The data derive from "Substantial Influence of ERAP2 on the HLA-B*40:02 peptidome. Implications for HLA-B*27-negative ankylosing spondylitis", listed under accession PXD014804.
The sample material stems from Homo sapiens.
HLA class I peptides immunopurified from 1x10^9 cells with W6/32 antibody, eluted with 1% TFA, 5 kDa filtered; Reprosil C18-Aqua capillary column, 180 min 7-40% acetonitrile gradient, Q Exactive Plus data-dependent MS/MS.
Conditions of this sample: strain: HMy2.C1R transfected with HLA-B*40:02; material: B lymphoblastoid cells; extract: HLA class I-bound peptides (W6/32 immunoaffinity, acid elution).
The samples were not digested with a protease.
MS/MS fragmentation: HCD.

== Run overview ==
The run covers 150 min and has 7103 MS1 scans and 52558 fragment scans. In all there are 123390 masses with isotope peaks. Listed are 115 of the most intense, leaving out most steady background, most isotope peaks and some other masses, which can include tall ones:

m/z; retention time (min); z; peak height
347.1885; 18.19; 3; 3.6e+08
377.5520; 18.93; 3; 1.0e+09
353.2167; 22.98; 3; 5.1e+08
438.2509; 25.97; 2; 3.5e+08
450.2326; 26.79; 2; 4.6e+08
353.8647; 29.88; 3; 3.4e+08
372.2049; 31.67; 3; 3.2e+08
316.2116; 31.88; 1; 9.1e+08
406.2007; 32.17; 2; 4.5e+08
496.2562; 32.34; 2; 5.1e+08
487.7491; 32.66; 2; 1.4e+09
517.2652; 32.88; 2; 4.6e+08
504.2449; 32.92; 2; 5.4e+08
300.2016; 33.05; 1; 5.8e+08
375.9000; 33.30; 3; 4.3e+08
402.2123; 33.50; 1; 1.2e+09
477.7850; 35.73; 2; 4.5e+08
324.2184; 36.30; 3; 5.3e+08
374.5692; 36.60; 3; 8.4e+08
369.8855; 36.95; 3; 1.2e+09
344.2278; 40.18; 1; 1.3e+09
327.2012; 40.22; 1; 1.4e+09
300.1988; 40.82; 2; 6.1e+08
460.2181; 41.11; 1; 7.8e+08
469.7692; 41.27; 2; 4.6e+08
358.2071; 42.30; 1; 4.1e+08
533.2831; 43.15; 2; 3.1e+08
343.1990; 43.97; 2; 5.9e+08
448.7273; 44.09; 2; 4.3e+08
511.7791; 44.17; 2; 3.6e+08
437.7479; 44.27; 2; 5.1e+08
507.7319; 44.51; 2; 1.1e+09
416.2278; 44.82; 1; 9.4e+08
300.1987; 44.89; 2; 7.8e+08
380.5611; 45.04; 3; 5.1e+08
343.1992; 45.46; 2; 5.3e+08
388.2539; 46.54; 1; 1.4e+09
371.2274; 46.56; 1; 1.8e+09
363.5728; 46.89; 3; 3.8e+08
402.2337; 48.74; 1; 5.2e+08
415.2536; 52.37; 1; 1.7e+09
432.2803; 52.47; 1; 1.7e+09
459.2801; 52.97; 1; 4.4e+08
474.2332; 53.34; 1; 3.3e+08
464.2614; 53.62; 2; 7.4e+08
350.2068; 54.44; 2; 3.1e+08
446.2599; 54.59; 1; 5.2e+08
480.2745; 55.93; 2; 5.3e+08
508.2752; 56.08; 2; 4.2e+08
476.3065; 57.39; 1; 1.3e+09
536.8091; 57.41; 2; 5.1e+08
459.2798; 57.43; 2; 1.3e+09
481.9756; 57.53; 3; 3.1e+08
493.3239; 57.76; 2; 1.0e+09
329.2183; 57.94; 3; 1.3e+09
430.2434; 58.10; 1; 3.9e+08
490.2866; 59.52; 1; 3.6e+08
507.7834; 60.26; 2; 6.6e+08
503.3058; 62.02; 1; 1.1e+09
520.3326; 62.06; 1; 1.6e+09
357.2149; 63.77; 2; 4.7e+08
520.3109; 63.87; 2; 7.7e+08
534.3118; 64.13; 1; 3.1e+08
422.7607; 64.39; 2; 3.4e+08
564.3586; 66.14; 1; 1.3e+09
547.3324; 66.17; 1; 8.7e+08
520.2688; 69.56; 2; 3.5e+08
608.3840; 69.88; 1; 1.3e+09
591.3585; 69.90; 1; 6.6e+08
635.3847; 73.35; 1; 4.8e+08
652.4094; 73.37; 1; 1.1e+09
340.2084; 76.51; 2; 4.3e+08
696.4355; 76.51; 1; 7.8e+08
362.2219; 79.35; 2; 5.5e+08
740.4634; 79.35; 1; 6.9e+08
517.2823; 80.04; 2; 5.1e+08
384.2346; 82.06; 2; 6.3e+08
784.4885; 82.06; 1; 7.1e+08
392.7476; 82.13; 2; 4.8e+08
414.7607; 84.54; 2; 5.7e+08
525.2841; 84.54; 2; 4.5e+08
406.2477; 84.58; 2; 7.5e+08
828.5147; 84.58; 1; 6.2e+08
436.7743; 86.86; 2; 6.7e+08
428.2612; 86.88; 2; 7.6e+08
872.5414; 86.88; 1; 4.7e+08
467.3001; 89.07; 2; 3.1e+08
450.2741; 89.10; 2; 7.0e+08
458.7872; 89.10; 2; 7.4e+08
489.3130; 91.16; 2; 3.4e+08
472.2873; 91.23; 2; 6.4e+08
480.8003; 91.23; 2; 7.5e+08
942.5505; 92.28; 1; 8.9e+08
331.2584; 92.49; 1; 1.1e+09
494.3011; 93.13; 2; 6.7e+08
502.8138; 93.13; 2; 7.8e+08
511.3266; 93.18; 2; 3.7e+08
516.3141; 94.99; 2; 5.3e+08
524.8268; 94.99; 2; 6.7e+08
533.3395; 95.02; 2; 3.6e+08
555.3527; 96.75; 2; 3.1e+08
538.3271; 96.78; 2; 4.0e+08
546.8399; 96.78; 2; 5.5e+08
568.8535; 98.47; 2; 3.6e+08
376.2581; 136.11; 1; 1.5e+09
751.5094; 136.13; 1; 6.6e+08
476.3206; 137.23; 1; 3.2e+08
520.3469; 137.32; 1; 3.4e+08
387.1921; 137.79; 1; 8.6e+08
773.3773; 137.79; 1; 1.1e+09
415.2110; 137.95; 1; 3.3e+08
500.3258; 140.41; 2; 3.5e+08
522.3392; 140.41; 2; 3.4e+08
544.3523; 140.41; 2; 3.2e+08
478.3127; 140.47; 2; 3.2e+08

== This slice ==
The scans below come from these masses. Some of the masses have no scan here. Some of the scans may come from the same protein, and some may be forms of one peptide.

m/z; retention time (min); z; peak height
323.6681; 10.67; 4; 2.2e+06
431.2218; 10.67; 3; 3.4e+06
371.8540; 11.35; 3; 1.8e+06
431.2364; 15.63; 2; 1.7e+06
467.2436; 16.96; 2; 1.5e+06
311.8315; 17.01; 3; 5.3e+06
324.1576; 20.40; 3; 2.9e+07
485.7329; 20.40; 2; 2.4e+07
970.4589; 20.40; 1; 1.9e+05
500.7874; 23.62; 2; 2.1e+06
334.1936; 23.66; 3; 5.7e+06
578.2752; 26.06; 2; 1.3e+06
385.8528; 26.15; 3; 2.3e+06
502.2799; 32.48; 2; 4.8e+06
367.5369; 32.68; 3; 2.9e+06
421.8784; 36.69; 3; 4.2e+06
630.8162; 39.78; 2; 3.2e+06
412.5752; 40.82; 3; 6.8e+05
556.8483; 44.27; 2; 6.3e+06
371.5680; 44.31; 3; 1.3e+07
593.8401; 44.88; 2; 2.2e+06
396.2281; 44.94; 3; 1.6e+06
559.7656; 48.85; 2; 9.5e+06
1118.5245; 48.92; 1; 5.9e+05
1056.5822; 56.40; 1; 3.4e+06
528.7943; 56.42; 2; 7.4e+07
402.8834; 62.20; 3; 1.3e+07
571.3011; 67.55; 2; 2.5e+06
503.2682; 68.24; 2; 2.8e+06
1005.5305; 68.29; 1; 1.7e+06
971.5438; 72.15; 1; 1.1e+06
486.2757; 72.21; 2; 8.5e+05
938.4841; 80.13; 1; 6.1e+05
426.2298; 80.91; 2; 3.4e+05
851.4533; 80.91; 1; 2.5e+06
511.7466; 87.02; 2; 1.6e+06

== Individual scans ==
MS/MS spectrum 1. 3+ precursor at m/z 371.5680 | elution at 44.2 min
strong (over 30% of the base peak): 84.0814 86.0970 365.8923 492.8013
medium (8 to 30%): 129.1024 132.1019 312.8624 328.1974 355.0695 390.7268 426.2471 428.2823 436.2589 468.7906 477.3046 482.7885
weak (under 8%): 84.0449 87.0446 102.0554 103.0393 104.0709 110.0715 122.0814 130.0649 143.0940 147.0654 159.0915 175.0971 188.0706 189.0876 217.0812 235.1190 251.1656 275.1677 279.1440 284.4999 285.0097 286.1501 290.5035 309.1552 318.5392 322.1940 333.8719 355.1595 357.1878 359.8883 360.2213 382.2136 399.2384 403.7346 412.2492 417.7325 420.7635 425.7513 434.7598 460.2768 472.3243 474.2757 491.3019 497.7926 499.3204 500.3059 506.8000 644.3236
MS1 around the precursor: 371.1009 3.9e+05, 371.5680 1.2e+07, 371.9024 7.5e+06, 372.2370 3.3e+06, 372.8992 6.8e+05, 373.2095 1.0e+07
Ion assignments:
365.89,precursor-NH3^3
492.80,y8^2
86.10,imm(L/I)
84.08,imm(K-NH3)
132.10,y1
482.79,b8-NH3^2
426.25,b7-NH3^2
390.73,b6-NH3^2
428.28,y7^2
491.30,b8^2
84.04,imm(E-H2O)
472.32,y4
434.76,b7^2
286.15,internal ER
399.24,b6^2
102.06,imm(E)
425.75,b7-H2O^2
Ranked matches:
1. KERNIRALL (98%)

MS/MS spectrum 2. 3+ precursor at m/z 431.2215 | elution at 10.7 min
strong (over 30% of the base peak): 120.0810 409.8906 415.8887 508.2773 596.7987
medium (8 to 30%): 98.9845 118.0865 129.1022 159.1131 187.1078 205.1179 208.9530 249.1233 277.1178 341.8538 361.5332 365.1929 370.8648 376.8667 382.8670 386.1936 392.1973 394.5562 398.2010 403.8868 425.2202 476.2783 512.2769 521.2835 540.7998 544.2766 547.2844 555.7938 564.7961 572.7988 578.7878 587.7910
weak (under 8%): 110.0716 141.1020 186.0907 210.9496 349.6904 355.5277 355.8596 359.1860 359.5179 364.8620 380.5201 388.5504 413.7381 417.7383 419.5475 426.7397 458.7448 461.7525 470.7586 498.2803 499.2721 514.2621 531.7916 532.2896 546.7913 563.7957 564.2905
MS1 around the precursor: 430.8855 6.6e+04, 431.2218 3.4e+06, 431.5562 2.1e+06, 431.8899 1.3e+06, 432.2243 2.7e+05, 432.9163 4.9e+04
Ion assignments:
120.08,imm(F)
409.89,precursor-CH4SO^3
508.28,y8^2
118.09,y1
572.80,y9^2
587.79,b9^2
476.28,y8-CH4SO^2
249.12,a2
425.22,precursor-H2O^3
205.12,y2
544.28,b8^2
540.80,y9-CH4SO^2
578.79,b9-H2O^2
277.12,b2
187.11,y2-H2O
461.75,b7-H2O^2
563.80,y9-H2O^2
110.07,imm(H)
564.29,y9-NH3^2
499.27,y8-H2O^2
413.74,b6^2
470.76,b7^2
349.69,b5^2
Ranked matches:
1. FEKRHKNM[Oxidation]SV (90%)

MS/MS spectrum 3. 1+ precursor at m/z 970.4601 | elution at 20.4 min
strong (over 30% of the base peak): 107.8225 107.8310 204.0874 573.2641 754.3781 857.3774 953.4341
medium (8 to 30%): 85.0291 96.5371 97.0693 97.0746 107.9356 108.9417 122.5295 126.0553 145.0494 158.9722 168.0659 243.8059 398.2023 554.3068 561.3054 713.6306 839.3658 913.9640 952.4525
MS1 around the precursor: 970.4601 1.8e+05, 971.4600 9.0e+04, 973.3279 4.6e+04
Ion assignments:
754.38,y6
953.43,precursor-NH3
573.26,b5
839.37,b7
952.45,precursor-H2O
554.31,y4
398.20,y3
Ranked matches:
1. SEAERHEL (95%)

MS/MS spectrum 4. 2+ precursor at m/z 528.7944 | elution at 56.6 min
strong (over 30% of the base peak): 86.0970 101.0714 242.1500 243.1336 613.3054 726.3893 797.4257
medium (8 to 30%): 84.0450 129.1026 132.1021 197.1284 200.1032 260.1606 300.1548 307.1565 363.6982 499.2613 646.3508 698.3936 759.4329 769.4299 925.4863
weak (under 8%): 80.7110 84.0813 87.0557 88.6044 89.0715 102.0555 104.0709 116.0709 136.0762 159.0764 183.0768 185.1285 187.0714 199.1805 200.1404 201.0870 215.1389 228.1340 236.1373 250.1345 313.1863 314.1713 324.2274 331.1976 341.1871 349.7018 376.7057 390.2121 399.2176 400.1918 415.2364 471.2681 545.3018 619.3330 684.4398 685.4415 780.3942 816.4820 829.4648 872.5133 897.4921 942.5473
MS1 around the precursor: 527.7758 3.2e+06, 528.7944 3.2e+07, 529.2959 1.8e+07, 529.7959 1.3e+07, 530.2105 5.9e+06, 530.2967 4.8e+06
Ion assignments:
86.10,imm(L/I)
797.43,b7
726.39,b6
613.31,b5
243.13,y2-NH3
242.15,y2-H2O
101.07,imm(Q)
132.10,y1
925.49,b8
769.43,a7
307.16,b5^2
363.70,b6^2
260.16,y2
200.10,internal AQ
84.05,imm(E-H2O)
698.39,a6
499.26,b4
399.22,b7^2
314.17,y3-NH3
897.49,a8
400.19,b3
87.06,imm(N)
471.27,a4
331.20,y3
250.13,b4^2
102.06,imm(E)
185.13,internal LA
228.13,internal NL
780.39,b7-NH3
390.21,b7-H2O^2
313.19,y3-H2O
200.14,internal NL-CO
Ranked matches:
1. RENVNLAQI (99%)

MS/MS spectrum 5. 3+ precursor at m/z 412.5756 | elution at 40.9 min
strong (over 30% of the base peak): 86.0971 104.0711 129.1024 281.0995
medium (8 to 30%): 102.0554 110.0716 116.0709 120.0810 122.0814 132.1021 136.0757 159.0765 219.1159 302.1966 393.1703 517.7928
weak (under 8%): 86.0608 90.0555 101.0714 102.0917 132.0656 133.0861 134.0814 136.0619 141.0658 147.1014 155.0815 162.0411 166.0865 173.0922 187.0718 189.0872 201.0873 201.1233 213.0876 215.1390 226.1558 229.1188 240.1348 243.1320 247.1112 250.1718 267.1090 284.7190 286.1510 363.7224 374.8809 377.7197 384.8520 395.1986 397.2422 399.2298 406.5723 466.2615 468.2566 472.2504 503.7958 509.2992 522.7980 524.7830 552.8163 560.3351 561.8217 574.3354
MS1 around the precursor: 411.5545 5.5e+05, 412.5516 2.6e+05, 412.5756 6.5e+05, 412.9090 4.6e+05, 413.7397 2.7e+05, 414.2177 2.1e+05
Ion assignments:
86.10,imm(L/I)
132.10,y1
120.08,imm(F)
102.06,imm(E)
302.20,y6^2
201.12,y2-H2O
552.82,b10^2
286.15,b2
399.23,b3
468.26,b4-H2O
406.57,precursor-H2O^3
509.30,b9^2
Ranked matches:
1. RELSFKKGASL (65%)

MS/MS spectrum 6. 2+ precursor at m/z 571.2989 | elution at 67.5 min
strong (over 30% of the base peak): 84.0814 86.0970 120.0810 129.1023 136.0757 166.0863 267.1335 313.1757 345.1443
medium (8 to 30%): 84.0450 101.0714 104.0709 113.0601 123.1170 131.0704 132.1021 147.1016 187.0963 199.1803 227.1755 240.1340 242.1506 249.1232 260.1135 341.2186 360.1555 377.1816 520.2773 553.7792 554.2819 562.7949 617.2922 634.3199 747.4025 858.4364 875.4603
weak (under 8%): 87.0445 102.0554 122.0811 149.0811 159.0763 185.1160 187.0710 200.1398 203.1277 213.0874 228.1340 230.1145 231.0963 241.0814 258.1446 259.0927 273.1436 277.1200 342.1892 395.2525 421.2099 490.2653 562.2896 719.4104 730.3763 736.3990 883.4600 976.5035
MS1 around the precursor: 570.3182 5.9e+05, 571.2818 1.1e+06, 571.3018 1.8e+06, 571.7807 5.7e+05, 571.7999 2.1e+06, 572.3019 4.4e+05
Ion assignments:
86.10,imm(L/I)
120.08,imm(F)
166.09,y1
267.13,y2
136.08,imm(Y)
84.08,imm(K-NH3)
634.32,b5
747.40,b6
101.07,imm(Q)
875.46,b7
84.05,imm(E-H2O)
377.18,y3-H2O
617.29,b5-NH3
520.28,b4
249.12,y2-H2O
240.13,b2-H2O
858.44,b7-NH3
242.15,internal IQ
562.29,precursor-H2O^2
421.21,b3
976.50,b8
102.06,imm(E)
258.14,b2
719.41,a6
230.11,internal QT
490.27,y4-H2O
730.38,b6-NH3
228.13,internal NI
200.14,internal NI-CO
Ranked matches:
1. KEYVNIQTF (99%)

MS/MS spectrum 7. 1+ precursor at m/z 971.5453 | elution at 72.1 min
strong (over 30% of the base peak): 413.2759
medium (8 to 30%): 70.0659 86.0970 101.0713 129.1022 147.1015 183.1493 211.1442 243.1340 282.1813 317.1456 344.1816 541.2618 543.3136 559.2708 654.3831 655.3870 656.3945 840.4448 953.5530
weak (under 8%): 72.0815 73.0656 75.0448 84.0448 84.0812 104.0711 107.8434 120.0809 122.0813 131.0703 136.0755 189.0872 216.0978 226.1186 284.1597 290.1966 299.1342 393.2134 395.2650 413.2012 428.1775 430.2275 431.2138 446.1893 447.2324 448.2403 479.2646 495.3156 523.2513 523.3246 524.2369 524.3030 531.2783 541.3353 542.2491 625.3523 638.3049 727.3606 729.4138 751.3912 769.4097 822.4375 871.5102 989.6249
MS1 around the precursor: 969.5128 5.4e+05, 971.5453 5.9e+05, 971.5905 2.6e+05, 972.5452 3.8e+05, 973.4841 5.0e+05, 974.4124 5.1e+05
Ion assignments:
413.28,y4
211.14,internal PL
559.27,b5
282.18,internal PLA
86.10,imm(L/I)
541.26,b5-H2O
243.13,b2
317.15,internal TSQ
840.44,b8
344.18,b3
70.07,imm(P)
183.15,internal PL-CO
101.07,imm(Q)
769.41,b7
446.19,internal ETSQ
822.44,b8-H2O
751.39,b7-H2O
299.13,internal TSQ-H2O
729.41,y7
395.27,y4-H2O
216.10,internal SQ
541.34,y5
524.30,y5-NH3
431.21,b4
413.20,b4-H2O
531.28,a5
542.25,b5-NH3
189.09,internal TS
226.12,internal QP
84.04,imm(E-H2O)
Ranked matches:
1. IETSQPLAL (99%)

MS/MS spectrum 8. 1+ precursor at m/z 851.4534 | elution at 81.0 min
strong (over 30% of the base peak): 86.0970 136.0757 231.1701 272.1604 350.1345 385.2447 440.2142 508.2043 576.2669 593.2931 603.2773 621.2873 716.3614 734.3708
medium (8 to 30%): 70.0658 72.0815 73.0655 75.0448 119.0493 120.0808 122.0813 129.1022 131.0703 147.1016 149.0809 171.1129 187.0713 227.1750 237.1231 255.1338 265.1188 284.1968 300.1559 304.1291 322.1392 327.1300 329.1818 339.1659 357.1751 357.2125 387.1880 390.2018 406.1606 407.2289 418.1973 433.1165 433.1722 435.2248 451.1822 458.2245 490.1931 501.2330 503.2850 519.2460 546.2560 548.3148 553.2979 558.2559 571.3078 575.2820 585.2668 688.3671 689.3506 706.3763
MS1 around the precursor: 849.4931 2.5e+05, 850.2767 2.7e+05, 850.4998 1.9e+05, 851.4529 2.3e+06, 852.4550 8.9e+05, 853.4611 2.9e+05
Ion assignments:
603.28,b6-H2O
621.29,b6
86.10,imm(L/I)
593.29,a6
272.16,internal TGL
136.08,imm(Y)
350.13,b3
716.36,b7-H2O
231.17,y2
734.37,b7
508.20,b5
385.24,internal TGLL
706.38,a7
435.22,internal YTGL
451.18,b4
490.19,b5-H2O
187.07,b2
72.08,imm(V)
284.20,internal GLL
322.14,a3
433.17,b4-H2O
Ranked matches:
1. GEYTGLLV (99%)

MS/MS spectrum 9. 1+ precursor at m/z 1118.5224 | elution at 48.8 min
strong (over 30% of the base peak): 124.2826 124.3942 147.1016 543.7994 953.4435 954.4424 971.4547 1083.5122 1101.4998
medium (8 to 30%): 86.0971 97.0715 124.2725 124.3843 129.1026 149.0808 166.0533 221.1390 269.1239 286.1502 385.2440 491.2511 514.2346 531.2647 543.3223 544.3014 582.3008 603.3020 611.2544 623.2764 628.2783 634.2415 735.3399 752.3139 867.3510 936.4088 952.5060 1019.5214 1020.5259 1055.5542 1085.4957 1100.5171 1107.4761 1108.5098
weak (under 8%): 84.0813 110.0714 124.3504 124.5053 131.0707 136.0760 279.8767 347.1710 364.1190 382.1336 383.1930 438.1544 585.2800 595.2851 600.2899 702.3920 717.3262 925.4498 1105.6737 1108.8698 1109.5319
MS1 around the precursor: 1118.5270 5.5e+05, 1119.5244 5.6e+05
Ion assignments:
1101.50,precursor-NH3
954.44,b8+i
953.44,b8
628.28,b5
514.23,b4
611.25,b5-NH3
286.15,b2
936.41,b8-NH3
1100.52,precursor-H2O
491.25,y4
925.45,a8
Ranked matches:
1. RENNNPVEF (98%)

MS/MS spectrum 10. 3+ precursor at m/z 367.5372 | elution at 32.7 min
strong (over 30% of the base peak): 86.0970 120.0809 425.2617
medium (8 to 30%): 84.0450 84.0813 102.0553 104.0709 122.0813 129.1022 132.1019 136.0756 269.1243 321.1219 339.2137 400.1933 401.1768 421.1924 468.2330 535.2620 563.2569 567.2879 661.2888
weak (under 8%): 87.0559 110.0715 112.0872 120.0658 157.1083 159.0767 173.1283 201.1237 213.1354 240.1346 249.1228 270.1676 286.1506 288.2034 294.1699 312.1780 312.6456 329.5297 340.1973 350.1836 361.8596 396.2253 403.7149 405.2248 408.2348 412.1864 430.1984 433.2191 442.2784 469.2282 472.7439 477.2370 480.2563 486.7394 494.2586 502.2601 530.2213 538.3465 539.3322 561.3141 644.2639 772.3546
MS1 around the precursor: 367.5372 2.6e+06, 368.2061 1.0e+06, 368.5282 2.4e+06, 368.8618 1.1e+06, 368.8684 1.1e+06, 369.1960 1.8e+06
Ion assignments:
86.10,imm(L/I)
425.26,y3
136.08,imm(Y)
563.26,b4
132.10,y1
400.19,b3
535.26,a4
102.06,imm(E)
84.05,imm(E-H2O)
269.12,b2-NH3
110.07,imm(H)
286.15,b2
538.35,y4
213.14,y3^2
361.86,precursor-NH3^3
288.20,y2
112.09,imm(R-NH3)
294.17,internal HR
87.06,imm(N)
Ranked matches:
1. RENYIHRI (99%)

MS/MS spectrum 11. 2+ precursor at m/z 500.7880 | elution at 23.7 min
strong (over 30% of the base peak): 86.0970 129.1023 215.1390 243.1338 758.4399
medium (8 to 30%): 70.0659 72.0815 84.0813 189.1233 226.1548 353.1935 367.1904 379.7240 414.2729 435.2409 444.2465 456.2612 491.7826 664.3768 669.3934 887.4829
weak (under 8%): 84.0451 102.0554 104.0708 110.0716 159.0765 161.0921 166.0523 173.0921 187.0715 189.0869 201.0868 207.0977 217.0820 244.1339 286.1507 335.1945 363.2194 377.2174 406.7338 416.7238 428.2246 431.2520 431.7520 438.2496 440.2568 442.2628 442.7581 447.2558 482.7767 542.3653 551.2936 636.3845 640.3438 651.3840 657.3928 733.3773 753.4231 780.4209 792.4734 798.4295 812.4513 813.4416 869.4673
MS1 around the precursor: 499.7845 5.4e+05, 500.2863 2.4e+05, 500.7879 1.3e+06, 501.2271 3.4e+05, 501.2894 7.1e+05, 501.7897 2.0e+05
Ion assignments:
86.10,imm(L/I)
215.14,a2
758.44,y7
243.13,b2
72.08,imm(V)
887.48,y8
414.27,y4
491.78,precursor-H2O^2
84.08,imm(K-NH3)
379.72,y7^2
456.26,b8^2
189.12,y2
444.25,y8^2
226.15,internal KP
435.24,y8-H2O^2
70.07,imm(P)
657.39,y6
447.26,b8-H2O^2
542.37,y5
869.47,y8-H2O
102.06,imm(E)
189.09,internal TD-CO
812.45,b7
406.73,b7^2
84.05,imm(E-H2O)
217.08,internal TD
Ranked matches:
1. IETDKPKVA (99%)

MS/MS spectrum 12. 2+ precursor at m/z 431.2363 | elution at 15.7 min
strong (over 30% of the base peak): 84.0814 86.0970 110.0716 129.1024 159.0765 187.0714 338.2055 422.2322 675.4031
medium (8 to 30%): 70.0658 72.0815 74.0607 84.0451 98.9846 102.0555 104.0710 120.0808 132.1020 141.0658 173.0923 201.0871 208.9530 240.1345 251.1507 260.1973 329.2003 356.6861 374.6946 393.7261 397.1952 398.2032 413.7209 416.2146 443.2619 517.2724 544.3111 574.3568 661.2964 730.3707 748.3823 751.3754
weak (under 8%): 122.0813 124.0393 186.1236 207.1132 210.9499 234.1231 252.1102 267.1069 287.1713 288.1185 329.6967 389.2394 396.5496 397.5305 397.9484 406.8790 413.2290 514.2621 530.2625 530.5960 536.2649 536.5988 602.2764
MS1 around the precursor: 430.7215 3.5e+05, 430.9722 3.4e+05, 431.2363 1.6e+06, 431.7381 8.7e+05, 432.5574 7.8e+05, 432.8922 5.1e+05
Ion assignments:
86.10,imm(L/I)
159.08,a2
187.07,b2
675.40,y6
338.21,y6^2
422.23,precursor-H2O^2
84.08,imm(K-NH3)
132.10,y1
574.36,y5
74.06,imm(T)
102.06,imm(E)
416.21,internal ETGK
730.37,b7
329.20,y6-H2O^2
260.20,y2
356.69,b7-H2O^2
443.26,internal GKEK
84.05,imm(E-H2O)
393.73,y7-H2O^2
602.28,b6
287.17,internal TGK
389.24,y3
288.12,b3
186.12,internal GK
Ranked matches:
1. GETGKEKL (98%)

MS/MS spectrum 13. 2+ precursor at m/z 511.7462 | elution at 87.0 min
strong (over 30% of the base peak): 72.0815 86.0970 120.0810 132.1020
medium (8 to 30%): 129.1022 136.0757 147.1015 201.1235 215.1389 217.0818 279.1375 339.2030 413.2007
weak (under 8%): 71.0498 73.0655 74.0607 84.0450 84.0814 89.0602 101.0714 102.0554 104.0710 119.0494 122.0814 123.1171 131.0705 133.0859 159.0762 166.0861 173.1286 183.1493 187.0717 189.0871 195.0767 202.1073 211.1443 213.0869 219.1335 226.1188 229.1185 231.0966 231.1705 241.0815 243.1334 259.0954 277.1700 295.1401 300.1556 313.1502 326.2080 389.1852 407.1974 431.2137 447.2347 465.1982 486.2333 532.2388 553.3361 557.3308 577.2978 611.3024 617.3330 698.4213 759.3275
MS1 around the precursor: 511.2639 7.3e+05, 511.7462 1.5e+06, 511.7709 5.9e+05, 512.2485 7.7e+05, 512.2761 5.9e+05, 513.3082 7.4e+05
Ion assignments:
86.10,imm(L/I)
120.08,imm(F)
132.10,y1
215.14,y2-CH4SO
339.20,internal PIQ
279.14,y2
84.05,imm(E-H2O)
102.06,a1
259.10,b2
617.33,y5
183.15,internal PI-CO
231.10,a2
101.07,imm(Q)
241.08,b2-H2O
389.19,y3-H2O
553.34,y5-CH4SO
407.20,y3
211.14,internal PI
Ranked matches:
1. EEFPIQM[Oxidation]L (99%)

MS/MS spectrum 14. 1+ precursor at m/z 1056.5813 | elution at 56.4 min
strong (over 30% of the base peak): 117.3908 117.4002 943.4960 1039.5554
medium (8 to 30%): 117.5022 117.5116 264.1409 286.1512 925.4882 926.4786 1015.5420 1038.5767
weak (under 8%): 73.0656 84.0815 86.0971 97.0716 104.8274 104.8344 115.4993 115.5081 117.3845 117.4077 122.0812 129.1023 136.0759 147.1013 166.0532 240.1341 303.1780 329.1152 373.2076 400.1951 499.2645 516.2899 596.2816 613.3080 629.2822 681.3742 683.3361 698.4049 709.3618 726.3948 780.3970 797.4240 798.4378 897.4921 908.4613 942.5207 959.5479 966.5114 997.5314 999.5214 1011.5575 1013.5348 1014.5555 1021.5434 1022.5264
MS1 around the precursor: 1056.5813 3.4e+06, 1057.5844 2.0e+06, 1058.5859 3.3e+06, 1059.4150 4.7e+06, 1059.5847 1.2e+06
Same neutral mass as scan 4, at another charge and at about the same time. The peaks in common include that scan's b3, b4, b5, b6, b7 and b8.
Ion assignments:
1039.56,precursor-NH3
925.49,b8
1038.58,precursor-H2O
286.15,b2
780.40,b7-NH3
613.31,b5
908.46,b8-NH3
726.39,b6
797.42,b7
400.20,b3
596.28,b5-NH3
499.26,b4
86.10,imm(L/I)
897.49,a8
709.36,b6-NH3
Ranked matches:
1. RENVNLAQI (99%)

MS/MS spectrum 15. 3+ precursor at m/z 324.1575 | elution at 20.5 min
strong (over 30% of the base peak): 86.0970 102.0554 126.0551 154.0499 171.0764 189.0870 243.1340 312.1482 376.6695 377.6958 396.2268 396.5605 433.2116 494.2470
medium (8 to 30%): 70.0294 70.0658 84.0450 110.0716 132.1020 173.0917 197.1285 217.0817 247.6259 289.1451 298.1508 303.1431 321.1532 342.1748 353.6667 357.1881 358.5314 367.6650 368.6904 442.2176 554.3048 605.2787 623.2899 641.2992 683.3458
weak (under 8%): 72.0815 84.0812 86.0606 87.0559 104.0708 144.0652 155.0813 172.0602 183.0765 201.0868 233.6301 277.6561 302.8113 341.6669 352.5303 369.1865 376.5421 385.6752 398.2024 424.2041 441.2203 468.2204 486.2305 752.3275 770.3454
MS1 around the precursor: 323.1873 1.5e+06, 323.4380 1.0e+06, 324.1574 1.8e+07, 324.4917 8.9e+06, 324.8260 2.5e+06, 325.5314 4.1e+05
Ion assignments:
377.70,y6^2
86.10,imm(L/I)
189.09,a2
102.06,imm(E)
433.21,y7-H2O^2
243.13,y2-H2O
494.25,internal AERH
217.08,b2
442.22,y7^2
84.05,imm(E-H2O)
132.10,y1
368.69,y6-H2O^2
173.09,internal EA-CO
110.07,imm(H)
683.35,y5
357.19,internal AER
554.30,y4
342.17,y5^2
201.09,internal EA
277.66,y4^2
369.19,y6-NH3^2
486.23,internal EAER
183.08,internal EA-H2O
398.20,y3
Ranked matches:
1. SEAERHEL (99%)

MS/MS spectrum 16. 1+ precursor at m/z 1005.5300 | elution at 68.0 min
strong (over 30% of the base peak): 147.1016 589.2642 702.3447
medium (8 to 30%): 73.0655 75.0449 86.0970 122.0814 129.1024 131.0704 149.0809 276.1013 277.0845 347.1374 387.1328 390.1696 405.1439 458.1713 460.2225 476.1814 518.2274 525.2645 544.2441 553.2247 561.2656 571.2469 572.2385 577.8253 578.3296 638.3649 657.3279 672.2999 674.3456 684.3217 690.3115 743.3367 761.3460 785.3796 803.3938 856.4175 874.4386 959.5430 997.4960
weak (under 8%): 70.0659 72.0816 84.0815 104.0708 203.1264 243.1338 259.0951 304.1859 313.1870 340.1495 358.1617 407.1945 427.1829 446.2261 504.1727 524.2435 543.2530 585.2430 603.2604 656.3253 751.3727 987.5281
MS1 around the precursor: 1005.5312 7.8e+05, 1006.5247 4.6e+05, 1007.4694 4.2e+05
Ion assignments:
589.26,b5
702.34,b6
476.18,internal EM[Oxidation]QA
561.27,a5
571.25,b5-H2O
460.22,internal M[Oxidation]QAI
86.10,imm(L/I)
347.14,internal M[Oxidation]QA
785.38,b7-H2O
390.17,b3
518.23,b4
874.44,b8
572.24,b5-NH3
803.39,b7
856.42,b8-H2O
387.13,internal EM[Oxidation]Q-H2O
525.26,b5-CH4SO
405.14,internal EM[Oxidation]Q
304.19,y3
243.13,b2
313.19,internal QAI
Ranked matches:
1. IEM[Oxidation]QAITAL (99%)

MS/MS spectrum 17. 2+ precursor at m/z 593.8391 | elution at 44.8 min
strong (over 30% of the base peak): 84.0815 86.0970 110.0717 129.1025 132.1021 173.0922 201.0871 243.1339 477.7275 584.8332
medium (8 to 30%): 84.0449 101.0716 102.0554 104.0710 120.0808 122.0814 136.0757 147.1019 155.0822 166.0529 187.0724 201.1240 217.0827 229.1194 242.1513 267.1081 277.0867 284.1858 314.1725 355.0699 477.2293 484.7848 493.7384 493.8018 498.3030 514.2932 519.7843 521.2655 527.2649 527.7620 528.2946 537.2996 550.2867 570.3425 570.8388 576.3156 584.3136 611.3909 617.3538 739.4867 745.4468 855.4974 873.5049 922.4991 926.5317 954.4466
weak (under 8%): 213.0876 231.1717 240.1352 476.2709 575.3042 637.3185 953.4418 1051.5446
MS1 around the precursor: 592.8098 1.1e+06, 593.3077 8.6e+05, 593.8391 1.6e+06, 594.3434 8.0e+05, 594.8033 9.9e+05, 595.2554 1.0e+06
Ion assignments:
86.10,imm(L/I)
201.09,b2
84.08,imm(K-NH3)
132.10,y1
173.09,a2
243.13,y2-H2O
584.83,precursor-H2O^2
528.29,b9^2
493.80,y8^2
102.06,imm(E)
745.45,y6
84.04,imm(E-H2O)
855.50,y7-H2O
314.17,b3
873.50,y7
101.07,imm(Q)
926.53,b8
617.35,y5
Ranked matches:
1. AELQKKVEEL (95%)

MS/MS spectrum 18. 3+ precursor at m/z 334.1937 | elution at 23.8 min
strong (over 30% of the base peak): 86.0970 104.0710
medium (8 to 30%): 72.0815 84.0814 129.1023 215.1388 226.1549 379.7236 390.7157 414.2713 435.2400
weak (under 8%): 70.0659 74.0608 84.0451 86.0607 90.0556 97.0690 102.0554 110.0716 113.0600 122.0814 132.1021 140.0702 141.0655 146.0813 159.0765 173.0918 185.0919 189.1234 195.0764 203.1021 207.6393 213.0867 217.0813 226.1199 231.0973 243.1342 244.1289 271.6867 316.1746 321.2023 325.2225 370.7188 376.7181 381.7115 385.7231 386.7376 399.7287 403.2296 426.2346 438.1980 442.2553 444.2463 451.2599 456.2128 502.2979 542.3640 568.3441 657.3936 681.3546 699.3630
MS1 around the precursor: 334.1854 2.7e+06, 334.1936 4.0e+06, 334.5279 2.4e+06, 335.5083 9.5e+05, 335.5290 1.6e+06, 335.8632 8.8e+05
Same neutral mass as scan 11, in a different charge state and at about the same time. Recurring here: that scan's b2, y2, y4, y5, y6, y7^2 and y8^2.
Ion assignments:
86.10,imm(L/I)
72.08,imm(V)
435.24,y8-H2O^2
226.15,internal KP
414.27,y4
215.14,a2
84.08,imm(K-NH3)
379.72,y7^2
444.25,y8^2
90.06,y1
189.12,y2
70.07,imm(P)
243.13,b2
102.06,imm(E)
74.06,imm(T)
203.10,internal ET-CO
84.05,imm(E-H2O)
244.13,internal DK
325.22,internal PKV
657.39,y6
542.36,y5
271.69,y5^2
231.10,internal ET
207.64,y4^2
213.09,internal ET-H2O
370.72,y7-H2O^2
217.08,internal TD
Ranked matches:
1. IETDKPKVA (99%)

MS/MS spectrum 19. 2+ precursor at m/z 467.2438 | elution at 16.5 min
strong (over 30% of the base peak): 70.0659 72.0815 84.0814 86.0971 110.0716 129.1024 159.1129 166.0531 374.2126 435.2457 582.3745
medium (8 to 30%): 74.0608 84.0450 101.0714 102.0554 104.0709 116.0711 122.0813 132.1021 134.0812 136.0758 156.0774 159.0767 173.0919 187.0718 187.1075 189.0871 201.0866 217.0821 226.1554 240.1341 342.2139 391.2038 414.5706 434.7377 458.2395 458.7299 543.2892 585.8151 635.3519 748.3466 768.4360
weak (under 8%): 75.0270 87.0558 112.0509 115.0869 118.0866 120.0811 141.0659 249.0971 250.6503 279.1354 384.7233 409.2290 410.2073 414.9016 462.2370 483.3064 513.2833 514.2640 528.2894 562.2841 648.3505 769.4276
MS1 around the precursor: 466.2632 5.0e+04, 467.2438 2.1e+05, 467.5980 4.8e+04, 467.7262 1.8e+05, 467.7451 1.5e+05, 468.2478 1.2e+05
Ion assignments:
374.21,y6^2
84.08,imm(K-NH3)
72.08,imm(V)
166.05,y1
70.07,imm(P)
435.25,precursor-CH4SO^2
342.21,y6-CH4SO^2
768.44,b7
187.07,b2
102.06,y1-CH4SO
458.24,precursor-H2O^2
159.08,a2
543.29,b5
458.73,precursor-NH3^2
74.06,imm(T)
391.20,y3
648.35,y5
483.31,internal RTPK
384.72,b7^2
Ranked matches:
1. ADVRTPKM[Oxidation] (85%)

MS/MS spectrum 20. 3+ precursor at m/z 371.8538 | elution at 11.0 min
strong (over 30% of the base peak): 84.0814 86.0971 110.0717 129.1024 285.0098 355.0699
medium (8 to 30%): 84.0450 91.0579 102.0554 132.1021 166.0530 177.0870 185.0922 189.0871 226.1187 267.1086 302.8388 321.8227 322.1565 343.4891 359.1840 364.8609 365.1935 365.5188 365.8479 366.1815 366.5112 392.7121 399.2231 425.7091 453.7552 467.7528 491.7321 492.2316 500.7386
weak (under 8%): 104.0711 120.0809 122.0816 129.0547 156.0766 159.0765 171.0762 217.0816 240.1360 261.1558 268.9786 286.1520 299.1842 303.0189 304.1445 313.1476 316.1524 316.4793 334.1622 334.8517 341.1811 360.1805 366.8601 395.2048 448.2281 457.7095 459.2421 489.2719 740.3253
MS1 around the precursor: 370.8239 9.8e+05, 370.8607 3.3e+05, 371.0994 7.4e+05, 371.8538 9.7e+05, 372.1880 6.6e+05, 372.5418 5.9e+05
Ion assignments:
86.10,imm(L/I)
110.07,imm(H)
84.08,imm(K-NH3)
132.10,y1
366.18,precursor-NH3^3
102.06,imm(E)
84.05,imm(E-H2O)
267.11,b2
492.23,b8^2+i
491.73,b8^2
365.85,precursor-H2O^3
313.15,b5^2
360.18,y6^2
740.33,b6
304.14,b5-H2O^2
395.20,b3
489.27,y4
Ranked matches:
1. HEKTEDNKL (90%)

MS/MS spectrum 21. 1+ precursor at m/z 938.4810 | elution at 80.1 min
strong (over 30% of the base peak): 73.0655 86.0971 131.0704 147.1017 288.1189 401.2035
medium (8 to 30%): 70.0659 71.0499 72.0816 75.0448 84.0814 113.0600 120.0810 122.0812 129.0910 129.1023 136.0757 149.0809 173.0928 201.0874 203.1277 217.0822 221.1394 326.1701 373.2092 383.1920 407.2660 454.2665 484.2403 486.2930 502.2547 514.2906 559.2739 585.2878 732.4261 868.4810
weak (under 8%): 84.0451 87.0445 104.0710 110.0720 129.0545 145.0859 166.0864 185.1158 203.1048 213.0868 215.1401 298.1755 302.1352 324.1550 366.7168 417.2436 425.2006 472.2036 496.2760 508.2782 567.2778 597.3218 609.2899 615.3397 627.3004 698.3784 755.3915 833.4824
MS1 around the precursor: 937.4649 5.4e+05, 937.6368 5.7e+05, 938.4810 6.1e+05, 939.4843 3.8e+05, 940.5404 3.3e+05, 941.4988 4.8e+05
Ion assignments:
401.20,b4
288.12,b3
86.10,imm(L/I)
373.21,a4
514.29,b5
120.08,imm(F)
383.19,b4-H2O
486.29,a5
217.08,b2
496.28,b5-H2O
615.34,b6
166.09,y1
425.20,y4
84.05,imm(E-H2O)
698.38,b7-H2O
597.32,b6-H2O
755.39,b8-H2O
324.16,y3
Ranked matches:
1. SEALITTGF (99%)

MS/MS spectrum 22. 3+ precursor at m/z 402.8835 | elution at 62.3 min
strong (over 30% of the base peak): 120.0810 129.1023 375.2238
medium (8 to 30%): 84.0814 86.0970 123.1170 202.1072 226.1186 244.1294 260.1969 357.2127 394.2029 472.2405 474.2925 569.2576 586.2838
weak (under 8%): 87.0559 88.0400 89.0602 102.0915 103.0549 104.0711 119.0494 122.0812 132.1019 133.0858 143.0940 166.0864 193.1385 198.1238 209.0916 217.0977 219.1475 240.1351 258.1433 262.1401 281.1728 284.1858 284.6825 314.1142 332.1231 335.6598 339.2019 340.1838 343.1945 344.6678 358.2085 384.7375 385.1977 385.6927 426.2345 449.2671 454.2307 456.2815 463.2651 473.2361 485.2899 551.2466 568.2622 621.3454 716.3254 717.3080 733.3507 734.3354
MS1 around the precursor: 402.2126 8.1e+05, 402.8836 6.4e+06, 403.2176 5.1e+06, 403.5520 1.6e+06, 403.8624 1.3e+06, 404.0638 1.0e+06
Ion assignments:
120.08,imm(F)
375.22,y3
474.29,y4
84.08,imm(K-NH3)
569.26,b5-NH3
244.13,internal DK
357.21,b3
586.28,b5
260.20,y2
86.10,imm(L/I)
472.24,b4
716.33,b6-NH3
87.06,imm(N)
733.35,b6
240.14,b2-H2O
339.20,b3-H2O
454.23,b4-H2O
456.28,y4-H2O
132.10,y1
88.04,imm(D)
340.18,b3-NH3
258.14,b2
Ranked matches:
1. KEVDNFVDKL (99%)

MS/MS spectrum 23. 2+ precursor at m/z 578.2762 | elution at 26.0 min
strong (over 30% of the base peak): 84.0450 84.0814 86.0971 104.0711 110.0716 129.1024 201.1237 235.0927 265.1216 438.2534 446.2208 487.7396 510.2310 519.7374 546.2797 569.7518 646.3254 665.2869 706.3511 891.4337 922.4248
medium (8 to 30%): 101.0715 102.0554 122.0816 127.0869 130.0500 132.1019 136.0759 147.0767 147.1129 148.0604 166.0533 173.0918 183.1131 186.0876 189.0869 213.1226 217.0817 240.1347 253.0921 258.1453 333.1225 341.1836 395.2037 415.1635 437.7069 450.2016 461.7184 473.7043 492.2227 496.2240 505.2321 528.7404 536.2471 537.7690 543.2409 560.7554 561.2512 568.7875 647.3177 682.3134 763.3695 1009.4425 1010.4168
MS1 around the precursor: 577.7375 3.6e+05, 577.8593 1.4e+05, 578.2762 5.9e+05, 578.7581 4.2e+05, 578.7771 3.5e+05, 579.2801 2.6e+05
Ion assignments:
84.08,imm(K-NH3)
265.12,y2
510.23,b4
891.43,b8
546.28,precursor-CH4SO^2
519.74,b9^2
110.07,imm(H)
706.35,b6
446.22,b8^2
201.12,y2-CH4SO
84.05,imm(E-H2O)
646.33,y6
102.06,imm(E)
395.20,b3
1010.42,y9-NH3
240.13,b2-H2O
101.07,imm(Q)
492.22,b4-H2O
450.20,y4
763.37,b7
258.15,b2
333.12,internal GQM[Oxidation]
1009.44,y9-H2O
437.71,b8-NH3^2
Ranked matches:
1. KEHDPVGQM[Oxidation]V (99%)

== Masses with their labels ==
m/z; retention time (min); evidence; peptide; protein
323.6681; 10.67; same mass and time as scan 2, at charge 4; FEKRHKNM[Oxidation]SV; RPS11
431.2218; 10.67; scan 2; FEKRHKNM[Oxidation]SV; RPS11
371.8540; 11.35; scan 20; HEKTEDNKL; ZC3H13
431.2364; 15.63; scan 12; GETGKEKL; RPS11
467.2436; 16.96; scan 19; ADVRTPKM[Oxidation]; AIFM2
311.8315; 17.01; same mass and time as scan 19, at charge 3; ADVRTPKM[Oxidation]; AIFM2
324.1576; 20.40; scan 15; SEAERHEL; ERGIC3
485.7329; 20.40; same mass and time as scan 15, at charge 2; SEAERHEL; ERGIC3
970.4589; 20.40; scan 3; SEAERHEL; ERGIC3
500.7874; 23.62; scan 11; IETDKPKVA; ARCN1
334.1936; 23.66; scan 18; IETDKPKVA; ARCN1
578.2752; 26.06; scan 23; KEHDPVGQM[Oxidation]V; CSE1L
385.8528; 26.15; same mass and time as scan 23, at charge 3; KEHDPVGQM[Oxidation]V; CSE1L
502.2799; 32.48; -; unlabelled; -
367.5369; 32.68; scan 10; RENYIHRI; EIF4A2 (or a close relative)
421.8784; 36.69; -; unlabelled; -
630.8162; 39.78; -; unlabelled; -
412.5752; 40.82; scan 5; RELSFKKGASL (uncertain); SRGAP2 (or a close relative), if the peptide is right
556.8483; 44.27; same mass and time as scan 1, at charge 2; KERNIRALL; GAK (or a close relative)
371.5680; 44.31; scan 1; KERNIRALL; GAK (or a close relative)
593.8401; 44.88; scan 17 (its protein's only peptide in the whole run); AELQKKVEEL; MTMR2 (rests on one peptide)
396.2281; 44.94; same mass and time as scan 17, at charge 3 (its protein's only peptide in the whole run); AELQKKVEEL; MTMR2 (rests on one peptide)
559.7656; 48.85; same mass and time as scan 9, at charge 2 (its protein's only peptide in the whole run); RENNNPVEF; ICE1 (rests on one peptide)
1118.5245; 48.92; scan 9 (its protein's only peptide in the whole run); RENNNPVEF; ICE1 (rests on one peptide)
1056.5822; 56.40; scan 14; RENVNLAQI; ARCN1
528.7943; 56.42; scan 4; RENVNLAQI; ARCN1
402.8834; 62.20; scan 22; KEVDNFVDKL; ARCN1
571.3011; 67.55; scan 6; KEYVNIQTF; OCRL
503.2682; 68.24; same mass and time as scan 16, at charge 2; IEM[Oxidation]QAITAL; GTPBP4
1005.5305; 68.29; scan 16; IEM[Oxidation]QAITAL; GTPBP4
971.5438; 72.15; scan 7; IETSQPLAL; ZNF526
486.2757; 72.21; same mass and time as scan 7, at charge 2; IETSQPLAL; ZNF526
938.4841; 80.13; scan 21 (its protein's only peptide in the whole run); SEALITTGF; SLCO4C1 (rests on one peptide)
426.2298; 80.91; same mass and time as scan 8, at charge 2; GEYTGLLV; SLC35E2B
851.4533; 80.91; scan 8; GEYTGLLV; SLC35E2B
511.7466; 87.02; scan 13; EEFPIQM[Oxidation]L; FOXRED2

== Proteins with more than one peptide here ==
- Scans 2 and 12: 2 peptides of Small ribosomal subunit protein uS17 (RPS11, P62280). These scans cover residues 26-33 and 102-111 of its 158 residues.
- Scans 4, 11, 14, 18 and 22: 3 peptides of Coatomer subunit delta (ARCN1, P48444). These scans cover residues 122-130, 205-213 and 233-242 of its 511 residues.